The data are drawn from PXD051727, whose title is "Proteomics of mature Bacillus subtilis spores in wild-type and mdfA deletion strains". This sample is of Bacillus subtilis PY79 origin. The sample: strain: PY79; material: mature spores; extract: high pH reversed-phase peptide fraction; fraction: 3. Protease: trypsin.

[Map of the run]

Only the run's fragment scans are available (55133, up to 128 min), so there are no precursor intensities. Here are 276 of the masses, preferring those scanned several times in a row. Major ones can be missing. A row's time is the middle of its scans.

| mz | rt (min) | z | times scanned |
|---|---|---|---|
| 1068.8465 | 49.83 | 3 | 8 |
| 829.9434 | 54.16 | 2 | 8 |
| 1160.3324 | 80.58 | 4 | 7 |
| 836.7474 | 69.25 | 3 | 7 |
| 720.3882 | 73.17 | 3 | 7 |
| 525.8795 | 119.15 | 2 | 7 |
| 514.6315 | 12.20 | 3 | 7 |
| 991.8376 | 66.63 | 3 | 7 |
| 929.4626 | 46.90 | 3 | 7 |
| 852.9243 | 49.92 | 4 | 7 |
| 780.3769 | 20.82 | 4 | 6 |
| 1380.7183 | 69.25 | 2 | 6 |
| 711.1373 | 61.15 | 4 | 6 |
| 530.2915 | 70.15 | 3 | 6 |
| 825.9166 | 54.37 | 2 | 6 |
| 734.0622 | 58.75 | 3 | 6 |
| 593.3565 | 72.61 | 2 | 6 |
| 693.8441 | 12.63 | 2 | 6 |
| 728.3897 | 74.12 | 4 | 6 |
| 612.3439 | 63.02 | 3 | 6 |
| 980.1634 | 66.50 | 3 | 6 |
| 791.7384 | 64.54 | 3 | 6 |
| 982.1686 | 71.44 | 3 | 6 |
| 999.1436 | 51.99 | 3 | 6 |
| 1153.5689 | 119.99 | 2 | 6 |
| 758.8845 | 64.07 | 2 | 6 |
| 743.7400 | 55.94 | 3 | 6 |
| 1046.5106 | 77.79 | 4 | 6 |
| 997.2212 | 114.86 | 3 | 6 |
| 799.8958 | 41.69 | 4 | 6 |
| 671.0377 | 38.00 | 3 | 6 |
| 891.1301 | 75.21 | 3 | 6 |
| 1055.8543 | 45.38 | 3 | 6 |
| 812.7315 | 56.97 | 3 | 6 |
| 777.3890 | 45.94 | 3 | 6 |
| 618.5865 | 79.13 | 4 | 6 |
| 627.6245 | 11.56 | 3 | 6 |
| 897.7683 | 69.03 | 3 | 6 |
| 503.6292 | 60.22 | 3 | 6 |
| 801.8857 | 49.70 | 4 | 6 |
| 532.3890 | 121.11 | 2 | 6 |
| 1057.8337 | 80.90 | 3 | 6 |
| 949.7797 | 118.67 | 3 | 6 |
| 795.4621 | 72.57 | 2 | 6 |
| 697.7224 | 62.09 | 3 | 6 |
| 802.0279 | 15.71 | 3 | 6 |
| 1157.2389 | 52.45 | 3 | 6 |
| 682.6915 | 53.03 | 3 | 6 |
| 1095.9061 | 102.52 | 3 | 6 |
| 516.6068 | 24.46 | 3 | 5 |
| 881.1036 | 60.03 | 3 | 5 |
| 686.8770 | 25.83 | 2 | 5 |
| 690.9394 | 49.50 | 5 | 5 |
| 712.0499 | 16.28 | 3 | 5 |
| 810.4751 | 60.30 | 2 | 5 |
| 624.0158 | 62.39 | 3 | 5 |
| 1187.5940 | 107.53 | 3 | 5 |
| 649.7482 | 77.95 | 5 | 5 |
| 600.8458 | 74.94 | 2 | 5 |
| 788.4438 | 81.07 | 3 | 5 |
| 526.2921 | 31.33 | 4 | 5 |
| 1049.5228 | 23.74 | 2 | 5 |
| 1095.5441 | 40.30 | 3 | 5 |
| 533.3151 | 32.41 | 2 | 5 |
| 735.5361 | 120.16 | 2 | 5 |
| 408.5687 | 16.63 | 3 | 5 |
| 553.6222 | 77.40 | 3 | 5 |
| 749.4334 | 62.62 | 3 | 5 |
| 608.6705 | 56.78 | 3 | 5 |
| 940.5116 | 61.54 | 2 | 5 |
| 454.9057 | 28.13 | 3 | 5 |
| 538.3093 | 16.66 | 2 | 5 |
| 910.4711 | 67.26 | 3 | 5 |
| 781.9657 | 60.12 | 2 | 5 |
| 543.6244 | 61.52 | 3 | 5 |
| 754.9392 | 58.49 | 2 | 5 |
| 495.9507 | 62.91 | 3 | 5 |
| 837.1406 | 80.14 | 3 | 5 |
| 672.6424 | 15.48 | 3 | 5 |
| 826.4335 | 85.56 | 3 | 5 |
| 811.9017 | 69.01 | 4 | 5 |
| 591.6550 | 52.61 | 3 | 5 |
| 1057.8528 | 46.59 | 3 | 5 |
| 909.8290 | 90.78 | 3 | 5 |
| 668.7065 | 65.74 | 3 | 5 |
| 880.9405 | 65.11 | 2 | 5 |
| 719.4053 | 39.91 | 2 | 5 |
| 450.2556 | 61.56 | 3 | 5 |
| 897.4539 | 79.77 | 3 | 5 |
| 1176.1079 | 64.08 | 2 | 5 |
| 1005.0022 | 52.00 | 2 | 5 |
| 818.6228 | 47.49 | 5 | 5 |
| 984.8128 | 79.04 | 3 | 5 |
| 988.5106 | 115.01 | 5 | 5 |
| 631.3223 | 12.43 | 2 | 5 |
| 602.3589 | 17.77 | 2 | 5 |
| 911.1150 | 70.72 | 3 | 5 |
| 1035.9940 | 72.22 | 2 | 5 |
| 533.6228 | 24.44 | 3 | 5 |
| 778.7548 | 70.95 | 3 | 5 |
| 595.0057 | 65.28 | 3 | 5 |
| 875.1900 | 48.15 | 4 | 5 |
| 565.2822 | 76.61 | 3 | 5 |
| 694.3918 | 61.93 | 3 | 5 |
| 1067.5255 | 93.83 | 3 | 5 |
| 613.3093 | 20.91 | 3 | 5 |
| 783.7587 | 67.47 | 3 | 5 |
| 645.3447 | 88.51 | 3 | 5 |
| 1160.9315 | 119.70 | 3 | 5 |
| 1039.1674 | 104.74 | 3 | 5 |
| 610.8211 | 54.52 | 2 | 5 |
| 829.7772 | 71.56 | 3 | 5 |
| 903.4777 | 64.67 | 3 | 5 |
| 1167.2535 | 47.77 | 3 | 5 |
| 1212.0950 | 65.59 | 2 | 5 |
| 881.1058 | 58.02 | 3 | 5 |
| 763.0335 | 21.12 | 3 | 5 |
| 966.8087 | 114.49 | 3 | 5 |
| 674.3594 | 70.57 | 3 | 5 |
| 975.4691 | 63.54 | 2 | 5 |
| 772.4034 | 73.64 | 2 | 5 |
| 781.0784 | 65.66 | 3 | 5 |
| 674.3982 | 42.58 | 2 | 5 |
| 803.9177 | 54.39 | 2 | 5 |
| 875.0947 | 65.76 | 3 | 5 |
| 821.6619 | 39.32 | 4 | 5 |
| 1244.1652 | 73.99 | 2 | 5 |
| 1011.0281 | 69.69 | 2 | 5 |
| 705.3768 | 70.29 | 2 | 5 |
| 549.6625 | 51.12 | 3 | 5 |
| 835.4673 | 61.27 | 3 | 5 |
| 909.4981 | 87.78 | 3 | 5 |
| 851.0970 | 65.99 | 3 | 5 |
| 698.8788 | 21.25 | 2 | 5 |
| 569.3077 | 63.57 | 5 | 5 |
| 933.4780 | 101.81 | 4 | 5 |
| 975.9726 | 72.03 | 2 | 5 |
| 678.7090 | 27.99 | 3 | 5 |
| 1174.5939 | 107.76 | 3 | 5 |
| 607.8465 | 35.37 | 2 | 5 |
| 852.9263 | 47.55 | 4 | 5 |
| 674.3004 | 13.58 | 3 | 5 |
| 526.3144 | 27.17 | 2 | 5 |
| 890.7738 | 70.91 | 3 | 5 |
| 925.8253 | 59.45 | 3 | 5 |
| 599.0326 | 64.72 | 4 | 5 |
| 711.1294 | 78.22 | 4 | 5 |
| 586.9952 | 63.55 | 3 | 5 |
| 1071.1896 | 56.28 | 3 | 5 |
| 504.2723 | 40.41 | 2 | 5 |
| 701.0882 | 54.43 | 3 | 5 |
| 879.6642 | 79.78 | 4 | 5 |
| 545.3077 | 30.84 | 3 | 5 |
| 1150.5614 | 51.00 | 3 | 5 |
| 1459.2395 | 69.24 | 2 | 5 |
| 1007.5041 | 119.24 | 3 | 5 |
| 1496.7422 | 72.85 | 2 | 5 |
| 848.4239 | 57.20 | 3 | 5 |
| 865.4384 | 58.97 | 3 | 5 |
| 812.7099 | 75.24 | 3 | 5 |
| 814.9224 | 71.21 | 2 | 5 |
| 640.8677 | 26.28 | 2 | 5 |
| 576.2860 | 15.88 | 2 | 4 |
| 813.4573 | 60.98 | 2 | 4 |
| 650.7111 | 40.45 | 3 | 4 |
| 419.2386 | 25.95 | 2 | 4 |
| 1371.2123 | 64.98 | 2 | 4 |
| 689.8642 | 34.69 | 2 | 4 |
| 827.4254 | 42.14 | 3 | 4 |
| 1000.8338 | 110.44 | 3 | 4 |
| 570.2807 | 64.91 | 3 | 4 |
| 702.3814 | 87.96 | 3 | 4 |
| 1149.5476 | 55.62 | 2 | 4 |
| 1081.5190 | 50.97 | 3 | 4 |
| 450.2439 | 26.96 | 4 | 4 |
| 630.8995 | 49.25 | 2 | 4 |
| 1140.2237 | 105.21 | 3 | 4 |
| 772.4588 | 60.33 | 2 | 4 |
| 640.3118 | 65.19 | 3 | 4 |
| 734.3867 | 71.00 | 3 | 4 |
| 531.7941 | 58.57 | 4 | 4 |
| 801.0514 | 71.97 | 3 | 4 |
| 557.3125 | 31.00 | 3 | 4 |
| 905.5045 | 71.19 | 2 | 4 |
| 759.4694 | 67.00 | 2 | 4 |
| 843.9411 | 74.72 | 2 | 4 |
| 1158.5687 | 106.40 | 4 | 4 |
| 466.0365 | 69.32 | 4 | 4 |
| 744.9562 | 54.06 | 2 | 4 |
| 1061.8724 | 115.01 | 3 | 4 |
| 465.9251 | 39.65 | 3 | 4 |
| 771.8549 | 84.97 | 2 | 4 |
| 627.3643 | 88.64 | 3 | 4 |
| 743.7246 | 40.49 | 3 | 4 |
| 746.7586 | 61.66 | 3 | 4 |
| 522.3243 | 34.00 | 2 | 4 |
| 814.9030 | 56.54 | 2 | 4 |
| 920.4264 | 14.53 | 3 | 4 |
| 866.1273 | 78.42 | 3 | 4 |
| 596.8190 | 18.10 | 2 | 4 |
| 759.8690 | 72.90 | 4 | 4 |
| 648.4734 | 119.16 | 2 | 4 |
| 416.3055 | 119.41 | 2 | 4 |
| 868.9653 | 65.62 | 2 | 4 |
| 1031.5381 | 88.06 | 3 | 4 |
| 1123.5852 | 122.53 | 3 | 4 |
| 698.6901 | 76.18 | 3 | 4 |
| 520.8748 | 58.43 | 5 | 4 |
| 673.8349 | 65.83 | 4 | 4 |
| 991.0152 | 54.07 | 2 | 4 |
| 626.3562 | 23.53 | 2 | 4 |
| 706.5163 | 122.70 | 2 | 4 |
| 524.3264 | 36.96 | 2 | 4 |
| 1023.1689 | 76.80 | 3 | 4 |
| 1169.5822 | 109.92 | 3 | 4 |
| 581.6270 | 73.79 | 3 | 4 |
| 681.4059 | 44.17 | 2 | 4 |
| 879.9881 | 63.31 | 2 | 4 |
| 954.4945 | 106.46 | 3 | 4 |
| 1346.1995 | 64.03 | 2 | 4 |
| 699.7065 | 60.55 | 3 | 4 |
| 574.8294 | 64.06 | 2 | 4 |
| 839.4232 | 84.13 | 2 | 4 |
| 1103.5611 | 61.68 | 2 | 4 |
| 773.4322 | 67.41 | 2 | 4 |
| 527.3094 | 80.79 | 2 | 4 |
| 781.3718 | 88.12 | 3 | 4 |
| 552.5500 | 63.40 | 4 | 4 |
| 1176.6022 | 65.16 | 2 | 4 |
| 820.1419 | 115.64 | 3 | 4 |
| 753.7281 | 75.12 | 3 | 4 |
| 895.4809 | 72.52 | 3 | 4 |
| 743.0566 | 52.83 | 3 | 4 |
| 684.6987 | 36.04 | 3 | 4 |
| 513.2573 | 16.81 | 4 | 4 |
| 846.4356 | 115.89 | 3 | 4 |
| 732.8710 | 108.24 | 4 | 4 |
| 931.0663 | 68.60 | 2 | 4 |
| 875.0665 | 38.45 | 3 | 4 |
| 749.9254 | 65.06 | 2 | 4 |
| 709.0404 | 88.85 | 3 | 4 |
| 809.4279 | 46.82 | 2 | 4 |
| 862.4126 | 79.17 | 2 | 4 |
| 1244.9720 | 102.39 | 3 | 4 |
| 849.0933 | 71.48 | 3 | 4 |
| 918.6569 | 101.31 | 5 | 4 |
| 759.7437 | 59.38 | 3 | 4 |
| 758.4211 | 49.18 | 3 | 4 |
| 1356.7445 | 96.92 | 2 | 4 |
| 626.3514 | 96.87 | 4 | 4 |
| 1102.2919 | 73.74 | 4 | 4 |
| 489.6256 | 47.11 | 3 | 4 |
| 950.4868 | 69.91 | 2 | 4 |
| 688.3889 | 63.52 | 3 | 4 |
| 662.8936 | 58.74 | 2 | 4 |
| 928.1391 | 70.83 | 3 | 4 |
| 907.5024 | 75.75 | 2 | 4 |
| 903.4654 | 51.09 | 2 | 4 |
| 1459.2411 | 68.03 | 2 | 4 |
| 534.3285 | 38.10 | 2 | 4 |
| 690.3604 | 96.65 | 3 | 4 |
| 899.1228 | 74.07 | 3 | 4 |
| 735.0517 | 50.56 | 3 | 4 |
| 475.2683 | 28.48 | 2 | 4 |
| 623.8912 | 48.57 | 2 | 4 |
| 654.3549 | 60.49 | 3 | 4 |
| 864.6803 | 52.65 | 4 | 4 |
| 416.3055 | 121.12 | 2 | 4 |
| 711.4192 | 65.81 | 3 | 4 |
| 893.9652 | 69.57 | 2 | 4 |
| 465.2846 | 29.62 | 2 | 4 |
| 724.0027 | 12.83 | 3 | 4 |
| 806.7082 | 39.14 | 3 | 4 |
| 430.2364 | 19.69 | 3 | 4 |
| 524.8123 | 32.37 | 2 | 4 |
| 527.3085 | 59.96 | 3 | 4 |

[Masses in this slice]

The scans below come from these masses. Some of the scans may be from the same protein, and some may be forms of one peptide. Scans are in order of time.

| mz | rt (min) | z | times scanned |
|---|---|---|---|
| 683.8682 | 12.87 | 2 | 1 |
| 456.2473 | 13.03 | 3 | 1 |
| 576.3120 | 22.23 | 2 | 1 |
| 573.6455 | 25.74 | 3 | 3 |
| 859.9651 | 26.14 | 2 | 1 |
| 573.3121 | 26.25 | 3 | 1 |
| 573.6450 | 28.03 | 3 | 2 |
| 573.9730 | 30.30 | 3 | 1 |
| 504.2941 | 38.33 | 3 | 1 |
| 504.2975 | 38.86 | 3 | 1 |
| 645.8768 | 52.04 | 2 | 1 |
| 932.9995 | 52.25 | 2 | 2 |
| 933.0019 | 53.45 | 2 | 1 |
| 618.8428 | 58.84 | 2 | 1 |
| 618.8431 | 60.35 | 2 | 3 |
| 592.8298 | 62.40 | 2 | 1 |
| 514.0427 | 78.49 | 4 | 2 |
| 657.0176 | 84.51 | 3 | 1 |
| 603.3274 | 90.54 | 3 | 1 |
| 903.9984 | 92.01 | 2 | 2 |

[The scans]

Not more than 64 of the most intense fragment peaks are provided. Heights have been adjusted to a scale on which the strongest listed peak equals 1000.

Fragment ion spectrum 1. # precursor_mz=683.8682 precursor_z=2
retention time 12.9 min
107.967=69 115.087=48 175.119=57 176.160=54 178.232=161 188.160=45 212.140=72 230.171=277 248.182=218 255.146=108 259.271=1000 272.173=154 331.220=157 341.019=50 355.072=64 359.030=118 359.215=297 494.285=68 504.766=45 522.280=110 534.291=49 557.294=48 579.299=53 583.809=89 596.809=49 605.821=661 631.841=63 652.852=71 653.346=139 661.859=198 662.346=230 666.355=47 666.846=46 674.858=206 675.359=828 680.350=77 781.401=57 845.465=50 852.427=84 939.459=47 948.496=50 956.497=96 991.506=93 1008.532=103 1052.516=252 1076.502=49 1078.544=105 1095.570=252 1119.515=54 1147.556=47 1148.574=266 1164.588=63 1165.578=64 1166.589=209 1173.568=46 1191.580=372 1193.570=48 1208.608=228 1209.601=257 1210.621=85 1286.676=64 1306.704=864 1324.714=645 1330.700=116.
Assigned peaks:
y1+ 175.12
intact tag 230.17
y2-NH3+ 255.15
y2+ 272.17
a1+ 331.22
b1+ 359.22
a2+ 494.29
y9++ 504.77
b2+ 522.28
b3+ 579.30
b9++ 596.81
b4-H2O+ 662.35
prec-H2O++ 674.86
prec-NH3++ 675.36
b4+ 680.35
b5+ 781.40
y8+ 845.47
b7+ 939.46
y9-NH3+ 991.51
y9+ 1008.53
b8-NH3+ 1078.54
b8+ 1095.57
Suggested sequence: (tmt)-EYGTTTGRPR
Match confidence: high
Next best: -
From: a variant or close relative of Adenylosuccinate synthetase (purA, P29726)

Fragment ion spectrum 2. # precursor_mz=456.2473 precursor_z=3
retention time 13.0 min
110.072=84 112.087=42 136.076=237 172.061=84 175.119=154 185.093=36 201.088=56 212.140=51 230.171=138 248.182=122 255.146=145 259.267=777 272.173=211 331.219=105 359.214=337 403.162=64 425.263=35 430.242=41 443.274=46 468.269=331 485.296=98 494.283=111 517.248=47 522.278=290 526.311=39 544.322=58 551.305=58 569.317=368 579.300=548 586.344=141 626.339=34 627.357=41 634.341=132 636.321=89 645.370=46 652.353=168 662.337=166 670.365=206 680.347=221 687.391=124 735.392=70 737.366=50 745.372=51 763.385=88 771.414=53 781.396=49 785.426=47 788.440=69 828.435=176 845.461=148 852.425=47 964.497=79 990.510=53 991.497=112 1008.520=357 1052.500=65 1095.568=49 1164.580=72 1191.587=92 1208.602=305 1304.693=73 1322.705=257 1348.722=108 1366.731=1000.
The same neutral mass as scan 1, in a different charge state and at about the same time. Shared peaks include that scan's b3+, b4+, b5+, b8+, y1+, y2+, y8+ and y9+.
Assigned peaks:
R-NH3 immonium 112.09
Y immonium 136.08
y1+ 175.12
intact tag 230.17
y2-NH3+ 255.15
y2+ 272.17
a1+ 331.22
b1+ 359.21
y4-NH3+ 468.27
y4+ 485.30
a2+ 494.28
b2+ 522.28
a3+ 551.31
y5-NH3+ 569.32
b3+ 579.30
y5+ 586.34
a4+ 652.35
b4-H2O+ 662.34
y6-NH3+ 670.37
b4+ 680.35
y6+ 687.39
b5-H2O+ 763.39
y7-NH3+ 771.41
b5+ 781.40
y7+ 788.44
y8-NH3+ 828.44
y8+ 845.46
y9-H2O+ 990.51
y9-NH3+ 991.50
y9+ 1008.52
b8+ 1095.57
prec+ 1366.73
Suggested sequence: (tmt)-EYGTTTGRPR
Match confidence: high
Next best: -
From: a variant or close relative of Adenylosuccinate synthetase (purA, P29726)

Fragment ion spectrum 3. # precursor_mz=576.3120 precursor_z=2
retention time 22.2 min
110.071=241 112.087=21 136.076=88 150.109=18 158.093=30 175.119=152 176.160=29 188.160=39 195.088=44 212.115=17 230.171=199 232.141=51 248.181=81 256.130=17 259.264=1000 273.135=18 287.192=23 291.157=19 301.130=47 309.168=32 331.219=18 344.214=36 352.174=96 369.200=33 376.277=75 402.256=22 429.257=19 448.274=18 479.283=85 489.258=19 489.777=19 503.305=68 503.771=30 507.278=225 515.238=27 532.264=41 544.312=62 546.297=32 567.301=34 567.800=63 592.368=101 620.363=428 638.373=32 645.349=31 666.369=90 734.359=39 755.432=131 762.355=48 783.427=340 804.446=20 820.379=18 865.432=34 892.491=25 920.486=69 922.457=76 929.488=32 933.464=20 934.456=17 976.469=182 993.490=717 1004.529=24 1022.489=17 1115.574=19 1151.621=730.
Assigned peaks:
H immonium 110.07
R-NH3 immonium 112.09
Y immonium 136.08
y1-NH3+ 158.09
y1+ 175.12
intact tag 230.17
y2+ 232.14
b1+ 287.19
b2+ 344.21
y3-NH3+ 352.17
y3+ 369.20
a3+ 479.28
b7++ 489.26
b3+ 507.28
y4-NH3+ 515.24
y4+ 532.26
prec-NH3++ 567.80
a4+ 592.37
b4+ 620.36
y5+ 645.35
a5+ 755.43
b5+ 783.43
y7+ 865.43
a6+ 892.49
b6+ 920.49
prec+ 1151.62
Suggested sequence: (tmt)-GGYLYHGR
Match confidence: high
Next best: -
From: Large ribosomal subunit protein uL18 (rplR, P46899)

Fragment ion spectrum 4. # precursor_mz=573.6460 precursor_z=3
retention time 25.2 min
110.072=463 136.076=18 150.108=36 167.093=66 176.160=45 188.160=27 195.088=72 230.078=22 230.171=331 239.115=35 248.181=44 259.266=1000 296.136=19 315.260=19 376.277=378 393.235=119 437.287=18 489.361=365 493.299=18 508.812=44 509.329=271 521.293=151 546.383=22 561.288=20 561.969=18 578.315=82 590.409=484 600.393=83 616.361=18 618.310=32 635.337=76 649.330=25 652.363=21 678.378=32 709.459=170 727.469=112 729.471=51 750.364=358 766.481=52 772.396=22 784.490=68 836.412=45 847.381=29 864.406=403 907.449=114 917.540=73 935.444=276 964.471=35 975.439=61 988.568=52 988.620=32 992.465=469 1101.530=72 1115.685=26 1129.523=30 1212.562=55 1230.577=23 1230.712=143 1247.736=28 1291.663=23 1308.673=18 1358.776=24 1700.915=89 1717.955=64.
Assigned peaks:
H immonium 110.07
Y immonium 136.08
internal GH-CO 167.09
internal GH 195.09
internal N(deam)N 230.08
intact tag 230.17
internal HT 239.12
internal GHT 296.14
y1+ 376.28
b1+ 393.24
y2+ 489.36
a2+ 493.30
b2+ 521.29
b3-NH3+ 561.29
b3+ 578.32
y3+ 590.41
b4-NH3+ 618.31
b4+ 635.34
y4-H2O+ 709.46
y4+ 727.47
b5+ 750.36
y5-H2O+ 766.48
y5+ 784.49
a6+ 836.41
b6-NH3+ 847.38
b6+ 864.41
a7+ 907.45
b7+ 935.44
a8+ 964.47
b8-NH3+ 975.44
b8+ 992.47
a9+ 1101.53
b9+ 1129.52
b10-H2O+ 1212.56
b10+ 1230.58
Suggested sequence: (tmt)-YQGGN(deam)NAGHTIK(tmt)
Match confidence: fairly high
Next best: -
From: Adenylosuccinate synthetase (purA, P29726)

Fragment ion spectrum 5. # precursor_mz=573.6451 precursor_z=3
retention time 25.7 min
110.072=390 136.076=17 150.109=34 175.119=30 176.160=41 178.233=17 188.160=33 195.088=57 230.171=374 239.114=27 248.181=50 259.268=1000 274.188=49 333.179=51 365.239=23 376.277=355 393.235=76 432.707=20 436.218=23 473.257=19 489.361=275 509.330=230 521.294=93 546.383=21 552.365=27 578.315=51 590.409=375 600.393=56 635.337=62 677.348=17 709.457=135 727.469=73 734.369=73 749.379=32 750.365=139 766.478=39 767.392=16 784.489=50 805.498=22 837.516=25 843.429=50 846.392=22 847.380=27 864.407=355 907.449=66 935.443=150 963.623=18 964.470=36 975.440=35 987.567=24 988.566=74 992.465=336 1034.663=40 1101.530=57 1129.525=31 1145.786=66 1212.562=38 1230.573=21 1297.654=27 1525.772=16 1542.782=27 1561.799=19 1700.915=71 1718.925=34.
Same precursor as scan 4. A modification may sit on another residue here, which would move the fragments between the two sites. Recurring here: that scan's b8+, b9+, b10+, y1+, y2+, y3+, y4+ and y5+.
Assigned peaks:
H immonium 110.07
Y immonium 136.08
internal GH 195.09
intact tag 230.17
internal HT 239.11
a1+ 365.24
y1+ 376.28
b1+ 393.24
y2+ 489.36
b2+ 521.29
b3+ 578.32
y3+ 590.41
b4+ 635.34
y4-H2O+ 709.46
y4+ 727.47
b5+ 749.38
y5-H2O+ 766.48
y5+ 784.49
y6-H2O+ 837.52
b6-H2O+ 846.39
b6-NH3+ 847.38
b6+ 864.41
a7+ 907.45
b7+ 935.44
a8+ 964.47
b8-NH3+ 975.44
b8+ 992.47
a9+ 1101.53
b9+ 1129.53
b10-H2O+ 1212.56
b10+ 1230.57
prec+ 1718.93
Suggested sequence: (tmt)-YQGGNN(deam)AGHTIK(tmt)
Match confidence: low
Next best: (tmt)-YQGGN(deam)NAGHTIK(tmt) - low
Localization is not certain.
From: Adenylosuccinate synthetase (purA, P29726)

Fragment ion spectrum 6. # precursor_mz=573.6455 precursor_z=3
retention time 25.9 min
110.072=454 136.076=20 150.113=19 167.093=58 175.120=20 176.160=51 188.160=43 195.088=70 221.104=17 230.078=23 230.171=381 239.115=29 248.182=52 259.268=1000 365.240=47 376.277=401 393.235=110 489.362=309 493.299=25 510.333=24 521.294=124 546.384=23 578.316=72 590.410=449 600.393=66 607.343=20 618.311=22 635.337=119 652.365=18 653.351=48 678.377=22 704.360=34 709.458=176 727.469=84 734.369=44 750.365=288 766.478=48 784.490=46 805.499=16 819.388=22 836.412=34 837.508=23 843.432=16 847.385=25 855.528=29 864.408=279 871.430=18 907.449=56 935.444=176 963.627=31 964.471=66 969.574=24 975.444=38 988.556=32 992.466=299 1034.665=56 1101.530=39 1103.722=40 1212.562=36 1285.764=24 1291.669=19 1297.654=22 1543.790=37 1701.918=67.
The same precursor as scan 4. Recurring here: that scan's b6+, b7+, b8+, y1+, y2+, y3+, y4+ and y5+.
Assigned peaks:
H immonium 110.07
Y immonium 136.08
internal GH-CO 167.09
internal GH 195.09
internal HT-H2O 221.10
internal N(deam)N 230.08
intact tag 230.17
internal HT 239.12
a1+ 365.24
y1+ 376.28
b1+ 393.24
y2+ 489.36
a2+ 493.30
b2+ 521.29
b3+ 578.32
y3+ 590.41
a4+ 607.34
b4-NH3+ 618.31
b4+ 635.34
y4-H2O+ 709.46
y4+ 727.47
b5+ 750.37
y5-H2O+ 766.48
y5+ 784.49
a6+ 836.41
b6-NH3+ 847.39
y6+ 855.53
b6+ 864.41
a7+ 907.45
b7+ 935.44
a8+ 964.47
y7+ 969.57
b8-NH3+ 975.44
b8+ 992.47
b10-H2O+ 1212.56
Suggested sequence: (tmt)-YQGGN(deam)NAGHTIK(tmt)
Match confidence: high
Next best: -
From: Adenylosuccinate synthetase (purA, P29726)

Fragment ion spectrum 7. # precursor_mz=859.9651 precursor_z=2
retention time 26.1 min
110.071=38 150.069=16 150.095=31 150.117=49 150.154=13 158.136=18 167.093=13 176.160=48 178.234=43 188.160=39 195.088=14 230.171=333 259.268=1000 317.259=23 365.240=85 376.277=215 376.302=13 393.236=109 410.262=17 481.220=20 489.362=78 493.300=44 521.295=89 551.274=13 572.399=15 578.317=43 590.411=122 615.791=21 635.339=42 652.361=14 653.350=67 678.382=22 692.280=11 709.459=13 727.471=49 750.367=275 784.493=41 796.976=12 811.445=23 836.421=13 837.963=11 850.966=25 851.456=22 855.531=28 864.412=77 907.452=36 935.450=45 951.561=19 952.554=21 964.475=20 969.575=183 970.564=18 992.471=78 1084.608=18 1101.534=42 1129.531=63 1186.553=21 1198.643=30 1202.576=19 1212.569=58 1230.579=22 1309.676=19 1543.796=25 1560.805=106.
The same neutral mass as scan 4, in a different charge state. Shared peaks include scan 4's b8+, b9+, b10+, y1+, y2+, y3+, y4+ and y5+.
Assigned peaks:
H immonium 110.07
internal GH-CO 167.09
internal GH 195.09
intact tag 230.17
a1+ 365.24
y1+ 376.28
b1+ 393.24
y2+ 489.36
a2+ 493.30
b2+ 521.30
y3-H2O+ 572.40
b3+ 578.32
y3+ 590.41
b10++ 615.79
b4+ 635.34
y4-H2O+ 709.46
y4+ 727.47
b5+ 750.37
y5+ 784.49
a6+ 836.42
prec-H2O++ 850.97
prec-NH3++ 851.46
y6+ 855.53
b6+ 864.41
a7+ 907.45
b7+ 935.45
y7-H2O+ 951.56
y7-NH3+ 952.55
a8+ 964.48
y7+ 969.58
b8+ 992.47
y8+ 1084.61
a9+ 1101.53
b9+ 1129.53
y10+ 1198.64
a10+ 1202.58
b10-H2O+ 1212.57
b10+ 1230.58
y11-NH3+ 1309.68
Suggested sequence: (tmt)-YQGGN(deam)NAGHTIK(tmt)
Match confidence: high
Next best: -
From: Adenylosuccinate synthetase (purA, P29726)

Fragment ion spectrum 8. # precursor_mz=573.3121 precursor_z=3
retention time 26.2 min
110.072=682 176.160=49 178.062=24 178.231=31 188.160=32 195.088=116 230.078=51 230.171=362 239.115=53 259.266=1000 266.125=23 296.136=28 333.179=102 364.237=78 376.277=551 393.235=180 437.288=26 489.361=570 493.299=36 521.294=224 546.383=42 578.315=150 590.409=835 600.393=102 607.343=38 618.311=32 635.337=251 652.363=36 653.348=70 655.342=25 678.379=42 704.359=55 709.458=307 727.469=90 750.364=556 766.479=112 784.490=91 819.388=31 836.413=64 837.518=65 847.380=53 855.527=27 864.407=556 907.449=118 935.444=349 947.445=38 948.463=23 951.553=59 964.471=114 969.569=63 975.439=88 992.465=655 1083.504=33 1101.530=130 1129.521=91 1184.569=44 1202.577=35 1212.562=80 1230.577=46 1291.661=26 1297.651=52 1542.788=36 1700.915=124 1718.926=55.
Relative to scan 6, the neutral mass is about 1.00 Da lighter. The peaks in common include that scan's b4+, y1+, y2+, y3+, y4+, y5+, y6+ and y7+.
Assigned peaks:
H immonium 110.07
internal GH 195.09
intact tag 230.17
internal HT 239.12
internal AGH 266.13
internal GHT 296.14
y4++ 364.24
y1+ 376.28
b1+ 393.24
y2+ 489.36
a2+ 493.30
b2+ 521.29
b3+ 578.32
y3+ 590.41
a4+ 607.34
b4-NH3+ 618.31
b4+ 635.34
y4-H2O+ 709.46
y4+ 727.47
y5-H2O+ 766.48
y5+ 784.49
y6-H2O+ 837.52
y6+ 855.53
y7-H2O+ 951.55
y7+ 969.57
b10-NH3+ 1212.56
Suggested sequence: (tmt)-YQGGNNAGHTIK(tmt)
Match confidence: fairly high
Next best: -
From: Adenylosuccinate synthetase (purA, P29726)

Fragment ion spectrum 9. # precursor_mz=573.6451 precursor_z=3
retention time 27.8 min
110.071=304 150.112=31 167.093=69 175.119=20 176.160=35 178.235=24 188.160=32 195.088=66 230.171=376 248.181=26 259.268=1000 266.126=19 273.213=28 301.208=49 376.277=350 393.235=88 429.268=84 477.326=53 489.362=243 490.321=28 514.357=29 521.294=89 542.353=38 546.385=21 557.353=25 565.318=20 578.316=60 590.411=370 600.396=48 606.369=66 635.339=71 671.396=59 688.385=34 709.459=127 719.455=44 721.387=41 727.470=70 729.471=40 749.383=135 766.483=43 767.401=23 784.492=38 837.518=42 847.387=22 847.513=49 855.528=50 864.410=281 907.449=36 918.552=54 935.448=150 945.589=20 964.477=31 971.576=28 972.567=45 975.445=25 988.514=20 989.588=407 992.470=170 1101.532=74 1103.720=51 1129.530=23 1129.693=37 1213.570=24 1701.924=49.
The same precursor as scan 6, but 2 min later. A modification may sit on another residue here, which would move the fragments between the two sites. Recurring here: that scan's b7+, b8+, y1+, y2+, y3+, y4+, y5+ and y6+.
Assigned peaks:
H immonium 110.07
internal GH-CO 167.09
internal GH 195.09
intact tag 230.17
internal AGH 266.13
y1+ 376.28
b1+ 393.24
y2+ 489.36
b2+ 521.29
b3+ 578.32
y3+ 590.41
b4+ 635.34
y4-H2O+ 709.46
a5+ 721.39
y4+ 727.47
b5+ 749.38
y5-H2O+ 766.48
y5+ 784.49
y6-H2O+ 837.52
b6-NH3+ 847.39
y6+ 855.53
b6+ 864.41
a7+ 907.45
b7+ 935.45
a8+ 964.48
b8-NH3+ 975.45
b8+ 992.47
a9+ 1101.53
b9+ 1129.53
Suggested sequence: (tmt)-YQGGNN(deam)AGHTIK(tmt)
Match confidence: high
Next best: -
From: Adenylosuccinate synthetase (purA, P29726)

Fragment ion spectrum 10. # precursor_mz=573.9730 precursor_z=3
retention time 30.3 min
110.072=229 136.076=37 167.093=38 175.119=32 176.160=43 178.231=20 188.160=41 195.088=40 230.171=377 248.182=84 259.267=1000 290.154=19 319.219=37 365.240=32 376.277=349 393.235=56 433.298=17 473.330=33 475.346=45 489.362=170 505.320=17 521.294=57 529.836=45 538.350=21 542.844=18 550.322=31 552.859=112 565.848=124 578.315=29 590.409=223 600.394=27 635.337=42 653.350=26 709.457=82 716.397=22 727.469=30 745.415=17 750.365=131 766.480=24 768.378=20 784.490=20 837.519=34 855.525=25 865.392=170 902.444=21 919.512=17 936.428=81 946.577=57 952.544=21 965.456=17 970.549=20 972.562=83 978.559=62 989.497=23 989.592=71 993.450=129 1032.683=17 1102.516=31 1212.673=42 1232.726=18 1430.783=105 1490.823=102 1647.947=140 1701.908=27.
Against scan 4, this peptide measures about 0.98 Da heavier. The peaks in common include that scan's b3+, b4+, b5+, y1+, y2+, y3+, y4+ and y5+. Moved by the same mass: that scan's b6+ to 865.39, b7+ to 936.43, b8+ to 993.45.
Assigned peaks:
H immonium 110.07
Y immonium 136.08
intact tag 230.17
a1+ 365.24
y1+ 376.28
b1+ 393.24
y2+ 489.36
b2+ 521.29
a3+ 550.32
b3+ 578.32
y3+ 590.41
b4+ 635.34
y4-H2O+ 709.46
y4+ 727.47
b5+ 750.37
y5-H2O+ 766.48
y5+ 784.49
y6-H2O+ 837.52
y6+ 855.53
b6+ 865.39
b7+ 936.43
y7-H2O+ 952.54
a8+ 965.46
y7+ 970.55
b8+ 993.45
Suggested sequence: (tmt)-YQGGN(deam)N(deam)AGHTIK(tmt)
Match confidence: high
Next best: -
From: Adenylosuccinate synthetase (purA, P29726)

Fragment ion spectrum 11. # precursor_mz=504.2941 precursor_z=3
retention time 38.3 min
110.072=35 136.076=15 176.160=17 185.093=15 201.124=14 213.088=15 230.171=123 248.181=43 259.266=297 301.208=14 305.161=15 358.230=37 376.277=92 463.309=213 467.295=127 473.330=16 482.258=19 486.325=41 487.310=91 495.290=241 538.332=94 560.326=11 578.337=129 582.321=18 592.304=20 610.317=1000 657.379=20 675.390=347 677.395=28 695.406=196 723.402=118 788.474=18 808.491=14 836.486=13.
Assigned peaks:
H immonium 110.07
internal PD-CO 185.09
internal PD 213.09
intact tag 230.17
b1+ 301.21
b2+ 358.23
y1+ 376.28
y2+ 463.31
a3+ 467.30
b3+ 495.29
y3-H2O+ 560.33
y3+ 578.34
a4+ 582.32
b4-H2O+ 592.30
b4+ 610.32
y4-H2O+ 657.38
y4+ 675.39
a5+ 695.41
b5+ 723.40
y5+ 788.47
a6+ 808.49
b6+ 836.49
Suggested sequence: (tmt)-AGHDIIPDSK(tmt)
Match confidence: high
Next best: -
From: Aryl-phospho-beta-D-glucosidase BglH (bglH, P40740)

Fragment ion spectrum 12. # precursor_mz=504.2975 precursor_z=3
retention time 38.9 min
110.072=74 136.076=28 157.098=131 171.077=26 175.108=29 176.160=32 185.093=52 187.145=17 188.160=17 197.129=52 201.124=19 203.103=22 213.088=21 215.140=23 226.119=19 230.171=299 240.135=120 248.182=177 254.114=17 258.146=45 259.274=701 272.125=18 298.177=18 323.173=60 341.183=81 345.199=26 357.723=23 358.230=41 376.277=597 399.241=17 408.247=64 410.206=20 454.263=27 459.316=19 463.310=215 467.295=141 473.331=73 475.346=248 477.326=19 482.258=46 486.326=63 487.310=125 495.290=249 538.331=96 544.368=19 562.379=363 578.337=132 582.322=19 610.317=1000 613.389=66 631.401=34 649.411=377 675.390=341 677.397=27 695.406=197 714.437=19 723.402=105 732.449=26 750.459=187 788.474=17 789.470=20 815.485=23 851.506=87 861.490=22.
Same precursor as scan 11. The peaks in common include scan 11's b3+, b4+, b5+, y1+, y2+, y3+, y4+ and y5+.
Assigned peaks:
H immonium 110.07
intact tag 230.17
b2+ 358.23
y1+ 376.28
y2+ 463.31
a3+ 467.30
b3+ 495.29
y3+ 578.34
a4+ 582.32
b4+ 610.32
y4+ 675.39
a5+ 695.41
b5+ 723.40
y5+ 788.47
Suggested sequence: (tmt)-AGHDIIPDSK(tmt)
Match confidence: fairly high
Next best: -
From: Aryl-phospho-beta-D-glucosidase BglH (bglH, P40740)

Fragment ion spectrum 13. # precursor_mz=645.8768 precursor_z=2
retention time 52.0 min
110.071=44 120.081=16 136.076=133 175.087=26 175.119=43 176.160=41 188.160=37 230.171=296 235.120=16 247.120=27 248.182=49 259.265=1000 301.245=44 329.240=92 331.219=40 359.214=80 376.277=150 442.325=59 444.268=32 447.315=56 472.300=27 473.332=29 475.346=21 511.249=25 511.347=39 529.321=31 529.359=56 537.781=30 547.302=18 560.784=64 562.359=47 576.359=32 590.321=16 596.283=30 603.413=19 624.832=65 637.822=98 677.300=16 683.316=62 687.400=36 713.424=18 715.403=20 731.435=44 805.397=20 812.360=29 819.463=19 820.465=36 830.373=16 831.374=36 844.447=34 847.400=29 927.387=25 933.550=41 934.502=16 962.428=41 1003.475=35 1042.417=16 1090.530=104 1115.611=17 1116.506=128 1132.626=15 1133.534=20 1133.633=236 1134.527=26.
Assigned peaks:
intact tag 230.17
a1+ 331.22
b1+ 359.21
y1+ 376.28
y2+ 447.32
b2+ 472.30
b3+ 529.32
y3+ 576.36
b4+ 715.40
y5+ 819.46
b5+ 844.45
Suggested sequence: (tmt)-ELGWEAK(tmt)
Match confidence: fairly high
Next best: -
From: UDP-glucose 4-epimerase (galE, P55180)

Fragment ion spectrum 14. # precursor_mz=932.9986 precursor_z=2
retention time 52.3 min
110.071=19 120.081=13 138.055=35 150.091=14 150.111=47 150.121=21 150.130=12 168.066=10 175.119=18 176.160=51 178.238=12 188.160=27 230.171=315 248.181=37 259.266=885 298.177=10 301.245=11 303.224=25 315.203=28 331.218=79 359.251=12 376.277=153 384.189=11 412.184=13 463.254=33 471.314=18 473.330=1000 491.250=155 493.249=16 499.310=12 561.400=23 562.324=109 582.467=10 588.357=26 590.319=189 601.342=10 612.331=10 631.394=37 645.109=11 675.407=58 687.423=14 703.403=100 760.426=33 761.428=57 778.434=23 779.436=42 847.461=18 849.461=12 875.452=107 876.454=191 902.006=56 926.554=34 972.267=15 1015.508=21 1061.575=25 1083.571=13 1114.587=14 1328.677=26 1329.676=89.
Assigned peaks:
intact tag 230.17
a1+ 303.22
b1+ 331.22
y1-NH3+ 359.25
y1+ 376.28
a2+ 463.25
y2+ 473.33
b2+ 491.25
a3+ 562.32
y3+ 588.36
b3+ 590.32
a4+ 675.41
y4+ 687.42
b4+ 703.40
b5+ 760.43
a6+ 847.46
b6+ 875.45
y7-CH4SO+ 926.55
b8-CH4SO+ 1015.51
b11-CH4SO+ 1328.68
Suggested sequence: (tmt)-TC(cam)VIGN(deam)GM(ox)VVDPK(tmt)
Match confidence: fairly high
Next best: -
From: Adenylosuccinate synthetase (purA, P29726)

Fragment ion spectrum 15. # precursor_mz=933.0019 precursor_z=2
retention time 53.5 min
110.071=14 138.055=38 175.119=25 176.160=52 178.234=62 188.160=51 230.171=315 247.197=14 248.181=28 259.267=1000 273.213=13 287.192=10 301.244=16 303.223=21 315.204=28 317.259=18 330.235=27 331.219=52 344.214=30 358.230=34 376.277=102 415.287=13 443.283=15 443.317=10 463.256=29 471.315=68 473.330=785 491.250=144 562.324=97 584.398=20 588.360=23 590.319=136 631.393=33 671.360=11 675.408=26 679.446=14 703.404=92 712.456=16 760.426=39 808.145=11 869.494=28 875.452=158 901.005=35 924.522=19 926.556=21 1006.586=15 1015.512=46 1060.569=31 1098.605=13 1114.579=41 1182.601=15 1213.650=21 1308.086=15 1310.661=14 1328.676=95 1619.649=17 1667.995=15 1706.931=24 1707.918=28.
The same precursor as scan 14. The peaks in common include that scan's b2+, b3+, b4+, b5+, b6+, y1+, y2+ and y3+.
Assigned peaks:
intact tag 230.17
a1+ 303.22
b1+ 331.22
y1+ 376.28
a2+ 463.26
y2+ 473.33
b2+ 491.25
a3+ 562.32
y3+ 588.36
b3+ 590.32
a4+ 675.41
b4+ 703.40
b5+ 760.43
b6+ 875.45
prec-CH4SO++ 901.01
y7-CH4SO+ 926.56
b8-CH4SO+ 1015.51
y9-CH4SO+ 1098.61
b9-CH4SO+ 1114.58
b10-CH4SO+ 1213.65
b11-CH4SO+ 1328.68
Suggested sequence: (tmt)-TC(cam)VIGN(deam)GM(ox)VVDPK(tmt)
Match confidence: fairly high
Next best: -
From: Adenylosuccinate synthetase (purA, P29726)

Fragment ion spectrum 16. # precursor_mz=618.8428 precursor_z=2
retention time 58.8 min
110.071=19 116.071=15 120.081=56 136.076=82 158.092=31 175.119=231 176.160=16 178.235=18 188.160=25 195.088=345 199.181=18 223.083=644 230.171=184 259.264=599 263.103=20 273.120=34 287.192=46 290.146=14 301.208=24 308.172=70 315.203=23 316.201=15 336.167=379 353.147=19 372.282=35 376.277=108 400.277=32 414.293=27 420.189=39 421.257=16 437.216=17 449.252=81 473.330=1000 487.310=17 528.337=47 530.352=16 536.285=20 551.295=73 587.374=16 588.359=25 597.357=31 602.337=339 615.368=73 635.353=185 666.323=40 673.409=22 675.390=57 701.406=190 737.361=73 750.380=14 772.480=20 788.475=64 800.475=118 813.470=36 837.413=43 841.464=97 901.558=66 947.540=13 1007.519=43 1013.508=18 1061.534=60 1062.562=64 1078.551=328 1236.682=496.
Assigned peaks:
F immonium 120.08
y1-NH3+ 158.09
y1+ 175.12
intact tag 230.17
y2-NH3+ 273.12
b1+ 287.19
y2+ 290.15
a2+ 372.28
b2+ 400.28
y3-NH3+ 420.19
y3+ 437.22
b3+ 487.31
y4+ 536.29
b4+ 602.34
y5+ 635.35
a5+ 673.41
b5+ 701.41
y6+ 750.38
a6+ 772.48
b6+ 800.48
y7+ 837.41
b7+ 947.54
b8+ 1062.56
prec+ 1236.68
Suggested sequence: (tmt)-GISDVVFDR
Match confidence: high
Next best: -
From: Large ribosomal subunit protein uL18 (rplR, P46899)

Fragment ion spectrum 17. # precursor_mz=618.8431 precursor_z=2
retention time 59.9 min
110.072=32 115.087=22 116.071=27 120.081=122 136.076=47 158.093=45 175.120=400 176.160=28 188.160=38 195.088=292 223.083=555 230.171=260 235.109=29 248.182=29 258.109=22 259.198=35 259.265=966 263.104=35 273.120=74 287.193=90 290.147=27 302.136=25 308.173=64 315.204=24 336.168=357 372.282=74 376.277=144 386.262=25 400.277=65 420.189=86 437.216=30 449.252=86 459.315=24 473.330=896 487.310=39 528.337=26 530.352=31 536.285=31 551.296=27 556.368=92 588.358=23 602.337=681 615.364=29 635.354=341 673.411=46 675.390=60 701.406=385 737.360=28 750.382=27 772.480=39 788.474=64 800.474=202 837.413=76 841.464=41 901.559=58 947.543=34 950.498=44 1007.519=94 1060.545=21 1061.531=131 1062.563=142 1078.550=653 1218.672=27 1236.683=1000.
Same precursor as scan 16. The peaks in common include that scan's b8+, y1+, y2+, y3+, y4+, y5+, y6+ and y7+.
Assigned peaks:
F immonium 120.08
y1-NH3+ 158.09
y1+ 175.12
intact tag 230.17
a1+ 259.20
y2-NH3+ 273.12
b1+ 287.19
y2+ 290.15
internal SDV 302.14
a2+ 372.28
b2+ 400.28
y3-NH3+ 420.19
y3+ 437.22
a3+ 459.32
b3+ 487.31
y4+ 536.29
b4+ 602.34
y5+ 635.35
a5+ 673.41
b5+ 701.41
y6+ 750.38
a6+ 772.48
b6+ 800.47
y7+ 837.41
b7+ 947.54
y8+ 950.50
b8+ 1062.56
prec+ 1236.68
Suggested sequence: (tmt)-GISDVVFDR
Match confidence: high
Next best: -
From: Large ribosomal subunit protein uL18 (rplR, P46899)

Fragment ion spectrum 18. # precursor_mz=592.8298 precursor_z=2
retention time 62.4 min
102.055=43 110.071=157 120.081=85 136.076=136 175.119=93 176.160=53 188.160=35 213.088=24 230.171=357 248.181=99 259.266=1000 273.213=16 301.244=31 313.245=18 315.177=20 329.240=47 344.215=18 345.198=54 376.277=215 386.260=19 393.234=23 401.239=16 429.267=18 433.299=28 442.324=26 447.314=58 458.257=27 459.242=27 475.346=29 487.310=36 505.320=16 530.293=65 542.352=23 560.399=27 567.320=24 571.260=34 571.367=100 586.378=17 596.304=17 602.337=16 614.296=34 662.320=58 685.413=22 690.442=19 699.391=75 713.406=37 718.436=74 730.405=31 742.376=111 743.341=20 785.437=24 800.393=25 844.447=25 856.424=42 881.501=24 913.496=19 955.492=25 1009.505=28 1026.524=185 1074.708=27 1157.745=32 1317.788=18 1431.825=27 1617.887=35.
Assigned peaks:
E immonium 102.06
F immonium 120.08
Y immonium 136.08
y1+ 175.12
intact tag 230.17
a1+ 301.24
b1+ 329.24
b2+ 442.32
b3+ 571.37
y4+ 614.30
a4+ 690.44
b4+ 718.44
y5+ 743.34
y6+ 856.42
b5+ 881.50
Suggested sequence: (tmt)-VIEFYER
Match confidence: high
Next best: -
From: Aryl-phospho-beta-D-glucosidase BglH (bglH, P40740)

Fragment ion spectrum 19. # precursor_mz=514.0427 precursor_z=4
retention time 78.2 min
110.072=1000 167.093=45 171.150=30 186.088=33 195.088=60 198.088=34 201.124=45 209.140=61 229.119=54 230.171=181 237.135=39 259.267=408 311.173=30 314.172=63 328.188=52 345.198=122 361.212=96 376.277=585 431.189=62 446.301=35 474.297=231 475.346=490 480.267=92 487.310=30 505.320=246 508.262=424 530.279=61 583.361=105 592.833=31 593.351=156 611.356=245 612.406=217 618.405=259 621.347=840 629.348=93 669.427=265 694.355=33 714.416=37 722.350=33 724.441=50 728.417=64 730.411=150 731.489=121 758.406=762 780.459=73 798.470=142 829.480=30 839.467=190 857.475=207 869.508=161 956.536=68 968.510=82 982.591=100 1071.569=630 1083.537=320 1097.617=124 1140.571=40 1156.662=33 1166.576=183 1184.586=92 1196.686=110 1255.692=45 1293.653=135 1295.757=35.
Assigned peaks:
H immonium 110.07
internal GH-CO 167.09
internal GH 195.09
internal DL-CO 201.12
internal HV-CO 209.14
internal DL 229.12
intact tag 230.17
internal HV 237.14
internal VVD 314.17
internal VDL 328.19
b1+ 345.20
y1+ 376.28
y2+ 475.35
a2+ 480.27
b2+ 508.26
b8++ 592.83
a3+ 593.35
y3+ 612.41
b3+ 621.35
y4+ 669.43
a4+ 730.41
b4+ 758.41
y5-H2O+ 780.46
y5+ 798.47
a5+ 829.48
b5-H2O+ 839.47
b5+ 857.48
y6+ 869.51
b6+ 956.54
y7+ 982.59
b7+ 1071.57
y8+ 1097.62
y9+ 1196.69
b9+ 1255.69
y10+ 1295.76
Suggested sequence: (tmt)-DYIHVVDLAEGHVK(tmt)
Match confidence: high
Next best: -
From: UDP-glucose 4-epimerase (galE, P55180)

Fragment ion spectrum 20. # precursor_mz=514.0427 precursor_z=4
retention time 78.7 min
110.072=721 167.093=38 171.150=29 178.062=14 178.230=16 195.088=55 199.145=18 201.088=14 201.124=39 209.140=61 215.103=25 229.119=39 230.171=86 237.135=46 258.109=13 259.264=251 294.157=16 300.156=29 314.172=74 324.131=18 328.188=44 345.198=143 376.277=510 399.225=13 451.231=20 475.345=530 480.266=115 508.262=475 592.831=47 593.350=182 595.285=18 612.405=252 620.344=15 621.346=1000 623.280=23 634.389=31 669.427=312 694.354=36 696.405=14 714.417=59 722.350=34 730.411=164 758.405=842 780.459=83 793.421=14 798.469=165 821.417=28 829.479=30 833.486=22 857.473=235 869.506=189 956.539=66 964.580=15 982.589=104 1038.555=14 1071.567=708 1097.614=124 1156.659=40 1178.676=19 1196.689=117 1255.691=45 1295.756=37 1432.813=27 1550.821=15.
The same precursor as scan 19. Recurring here: that scan's y3+, y4+, y5+, y6+, y7+, y8+, y9+ and y10+.
Assigned peaks:
H immonium 110.07
internal GH-CO 167.09
internal VV-CO 171.15
internal GH 195.09
internal VV 199.15
internal AE 201.09
internal DL-CO 201.12
internal HV-CO 209.14
internal VD 215.10
internal DL 229.12
intact tag 230.17
internal HV 237.14
internal AEG 258.11
internal GHV 294.16
internal DLA 300.16
internal VVD 314.17
internal EGH 324.13
internal VDL 328.19
b1+ 345.20
y1+ 376.28
internal VDLA 399.23
internal HVVD 451.23
y2+ 475.35
a2+ 480.27
b2+ 508.26
b8++ 592.83
a3+ 593.35
y3+ 612.41
b3+ 621.35
y4+ 669.43
a4+ 730.41
b4+ 758.41
y5-H2O+ 780.46
y5+ 798.47
a5+ 829.48
b5+ 857.47
y6+ 869.51
b6+ 956.54
y7-H2O+ 964.58
y7+ 982.59
b7+ 1071.57
y8+ 1097.61
y9-H2O+ 1178.68
y9+ 1196.69
b9+ 1255.69
y10+ 1295.76
y11+ 1432.81
Suggested sequence: (tmt)-DYIHVVDLAEGHVK(tmt)
Match confidence: high
Next best: -
From: UDP-glucose 4-epimerase (galE, P55180)

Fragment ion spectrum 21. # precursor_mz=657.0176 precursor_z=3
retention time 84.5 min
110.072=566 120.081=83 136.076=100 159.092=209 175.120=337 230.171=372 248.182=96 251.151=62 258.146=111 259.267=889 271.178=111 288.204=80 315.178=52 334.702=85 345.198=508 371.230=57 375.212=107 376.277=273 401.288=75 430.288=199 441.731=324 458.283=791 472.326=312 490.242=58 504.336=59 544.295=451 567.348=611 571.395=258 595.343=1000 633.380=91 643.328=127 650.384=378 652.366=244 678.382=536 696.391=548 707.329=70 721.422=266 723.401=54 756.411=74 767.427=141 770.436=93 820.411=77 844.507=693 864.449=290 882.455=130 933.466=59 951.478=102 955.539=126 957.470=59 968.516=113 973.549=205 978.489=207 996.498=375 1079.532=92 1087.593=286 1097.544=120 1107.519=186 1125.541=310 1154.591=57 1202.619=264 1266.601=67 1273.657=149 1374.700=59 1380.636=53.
Assigned peaks:
H immonium 110.07
W immonium 159.09
y1+ 175.12
intact tag 230.17
internal LH 251.15
internal SVA 258.15
y2-NH3+ 271.18
y2+ 288.20
b1+ 345.20
internal SVAL 371.23
b5-H2O++ 375.21
y3+ 401.29
a2+ 430.29
b6++ 441.73
b2+ 458.28
y4+ 472.33
b7-NH3++ 490.24
y9++ 544.30
a3+ 567.35
y5+ 571.40
b3+ 595.34
b4-H2O+ 678.38
b4+ 696.39
b5+ 767.43
y7+ 844.51
b6-H2O+ 864.45
b6+ 882.46
y8-H2O+ 955.54
y8+ 973.55
b7-H2O+ 978.49
b7+ 996.50
y9+ 1087.59
a8+ 1097.54
b8+ 1125.54
y10+ 1202.62
y11+ 1273.66
y12+ 1374.70
b10-H2O+ 1380.64
Suggested sequence: (tmt)-DLHTADNEWSVALLR
Match confidence: high
Next best: -
From: UDP-glucose 4-epimerase (galE, P55180)

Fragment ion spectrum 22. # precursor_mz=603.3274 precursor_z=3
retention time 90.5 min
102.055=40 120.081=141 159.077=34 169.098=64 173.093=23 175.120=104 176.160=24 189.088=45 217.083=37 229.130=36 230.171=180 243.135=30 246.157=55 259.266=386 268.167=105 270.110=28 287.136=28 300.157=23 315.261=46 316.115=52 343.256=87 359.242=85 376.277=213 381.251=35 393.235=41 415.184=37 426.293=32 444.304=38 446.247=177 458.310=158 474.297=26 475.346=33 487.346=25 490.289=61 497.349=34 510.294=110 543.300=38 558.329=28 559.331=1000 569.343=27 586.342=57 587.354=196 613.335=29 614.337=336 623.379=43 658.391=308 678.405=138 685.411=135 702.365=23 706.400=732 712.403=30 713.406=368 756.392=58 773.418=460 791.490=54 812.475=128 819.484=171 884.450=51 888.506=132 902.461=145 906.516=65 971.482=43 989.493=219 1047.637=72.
Assigned peaks:
E immonium 102.06
F immonium 120.08
y1+ 175.12
internal TD-CO 189.09
internal TD 217.08
y2-NH3+ 229.13
intact tag 230.17
y2+ 246.16
internal AEV 300.16
a1+ 315.26
internal EN(deam)A 316.12
b1+ 343.26
y3+ 359.24
internal N(deam)AEV 415.18
b2-H2O+ 426.29
b2+ 444.30
y4+ 458.31
b3+ 559.33
y5-H2O+ 569.34
y5+ 587.35
y6+ 658.39
a4+ 678.41
b4+ 706.40
y7-NH3+ 756.39
y7+ 773.42
a5+ 791.49
b5+ 819.48
y8-H2O+ 884.45
b6-H2O+ 888.51
y8+ 902.46
b6+ 906.52
y9-H2O+ 971.48
y9+ 989.49
Suggested sequence: (tmt)-ITDFLSEN(deam)AEVIAR
Match confidence: high
Next best: -
From: Adenylosuccinate synthetase (purA, P29726)

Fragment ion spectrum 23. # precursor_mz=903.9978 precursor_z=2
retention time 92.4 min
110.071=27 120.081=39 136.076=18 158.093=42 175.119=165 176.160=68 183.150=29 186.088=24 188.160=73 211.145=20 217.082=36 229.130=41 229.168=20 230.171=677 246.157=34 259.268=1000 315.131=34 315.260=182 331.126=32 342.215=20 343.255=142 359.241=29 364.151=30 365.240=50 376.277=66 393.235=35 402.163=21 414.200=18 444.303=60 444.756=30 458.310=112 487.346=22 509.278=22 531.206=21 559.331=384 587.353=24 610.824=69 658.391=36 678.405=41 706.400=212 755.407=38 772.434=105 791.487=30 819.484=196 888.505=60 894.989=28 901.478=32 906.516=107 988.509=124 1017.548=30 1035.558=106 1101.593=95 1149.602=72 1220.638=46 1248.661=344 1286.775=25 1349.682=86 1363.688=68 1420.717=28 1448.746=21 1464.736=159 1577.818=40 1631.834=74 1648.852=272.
Compared with scan 22, this peptide measures about 0.98 Da lighter. The peaks in common include that scan's b5+, b6+, y1+, y2+, y3+, y4+, y5+ and y6+. Moved by the same mass: that scan's y7+ to 772.43, y8+ to 901.48, y9+ to 988.51.
Assigned peaks:
F immonium 120.08
y1-NH3+ 158.09
y1+ 175.12
internal NA 186.09
internal TD 217.08
y2-NH3+ 229.13
intact tag 230.17
y2+ 246.16
internal ENA 315.13
a1+ 315.26
internal SEN 331.13
y3-NH3+ 342.22
b1+ 343.26
y3+ 359.24
internal TDF 364.15
internal SENA 402.16
internal NAEV 414.20
b2+ 444.30
y4+ 458.31
b3+ 559.33
y5+ 587.35
y6+ 658.39
a4+ 678.41
b4+ 706.40
y7-NH3+ 755.41
y7+ 772.43
a5+ 791.49
b5+ 819.48
b6-H2O+ 888.51
prec-H2O++ 894.99
y8+ 901.48
b6+ 906.52
y9+ 988.51
b7-H2O+ 1017.55
b7+ 1035.56
y10+ 1101.59
b8+ 1149.60
b9+ 1220.64
y11+ 1248.66
b10+ 1349.68
y12+ 1363.69
b11+ 1448.75
y13+ 1464.74
Suggested sequence: (tmt)-ITDFLSENAEVIAR
Match confidence: high
Next best: -
From: Adenylosuccinate synthetase (purA, P29726)

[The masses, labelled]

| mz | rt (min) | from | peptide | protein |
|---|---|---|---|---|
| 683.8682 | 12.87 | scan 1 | (tmt)-EYGTTTGRPR | a variant or close relative of purA |
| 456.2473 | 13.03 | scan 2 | (tmt)-EYGTTTGRPR | a variant or close relative of purA |
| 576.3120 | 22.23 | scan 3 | (tmt)-GGYLYHGR | rplR |
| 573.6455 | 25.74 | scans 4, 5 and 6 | (tmt)-YQGGN(deam)NAGHTIK(tmt) | purA |
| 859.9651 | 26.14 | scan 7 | (tmt)-YQGGN(deam)NAGHTIK(tmt) | purA |
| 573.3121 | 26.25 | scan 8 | (tmt)-YQGGNNAGHTIK(tmt) | purA |
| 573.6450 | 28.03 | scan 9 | (tmt)-YQGGNN(deam)AGHTIK(tmt) | purA |
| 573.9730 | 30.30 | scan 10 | (tmt)-YQGGN(deam)N(deam)AGHTIK(tmt) | purA |
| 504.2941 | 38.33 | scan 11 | (tmt)-AGHDIIPDSK(tmt) | bglH |
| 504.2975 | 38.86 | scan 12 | (tmt)-AGHDIIPDSK(tmt) | bglH |
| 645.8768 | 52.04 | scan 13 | (tmt)-ELGWEAK(tmt) | galE |
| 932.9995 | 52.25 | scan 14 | (tmt)-TC(cam)VIGN(deam)GM(ox)VVDPK(tmt) | purA |
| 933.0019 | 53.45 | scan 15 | (tmt)-TC(cam)VIGN(deam)GM(ox)VVDPK(tmt) | purA |
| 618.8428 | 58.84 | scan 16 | (tmt)-GISDVVFDR | rplR |
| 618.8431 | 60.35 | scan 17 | (tmt)-GISDVVFDR | rplR |
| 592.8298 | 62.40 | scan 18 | (tmt)-VIEFYER | bglH |
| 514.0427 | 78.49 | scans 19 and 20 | (tmt)-DYIHVVDLAEGHVK(tmt) | galE |
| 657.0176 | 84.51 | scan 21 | (tmt)-DLHTADNEWSVALLR | galE |
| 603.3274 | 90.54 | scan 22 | (tmt)-ITDFLSEN(deam)AEVIAR | purA |
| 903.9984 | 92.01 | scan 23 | (tmt)-ITDFLSENAEVIAR | purA |

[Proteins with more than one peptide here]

- Scans 1, 2, 4, 5, 6, 7, 8, 9, 10, 14, 15, 22 and 23: 4 peptides of Adenylosuccinate synthetase (purA, P29726) or of its close relatives.
- Scans 3, 16 and 17: 2 peptides of Large ribosomal subunit protein uL18 (rplR, P46899). These scans cover residues 89-105 of its 120 residues.
- Scans 11, 12 and 18: 2 peptides of Aryl-phospho-beta-D-glucosidase BglH (bglH, P40740). These scans cover residues 148-154 and 218-227 of its 469 residues.
- Scans 13, 19, 20 and 21: 3 peptides of UDP-glucose 4-epimerase (galE, P55180). These scans cover residues 161-175, 231-244 and 308-314 of its 339 residues.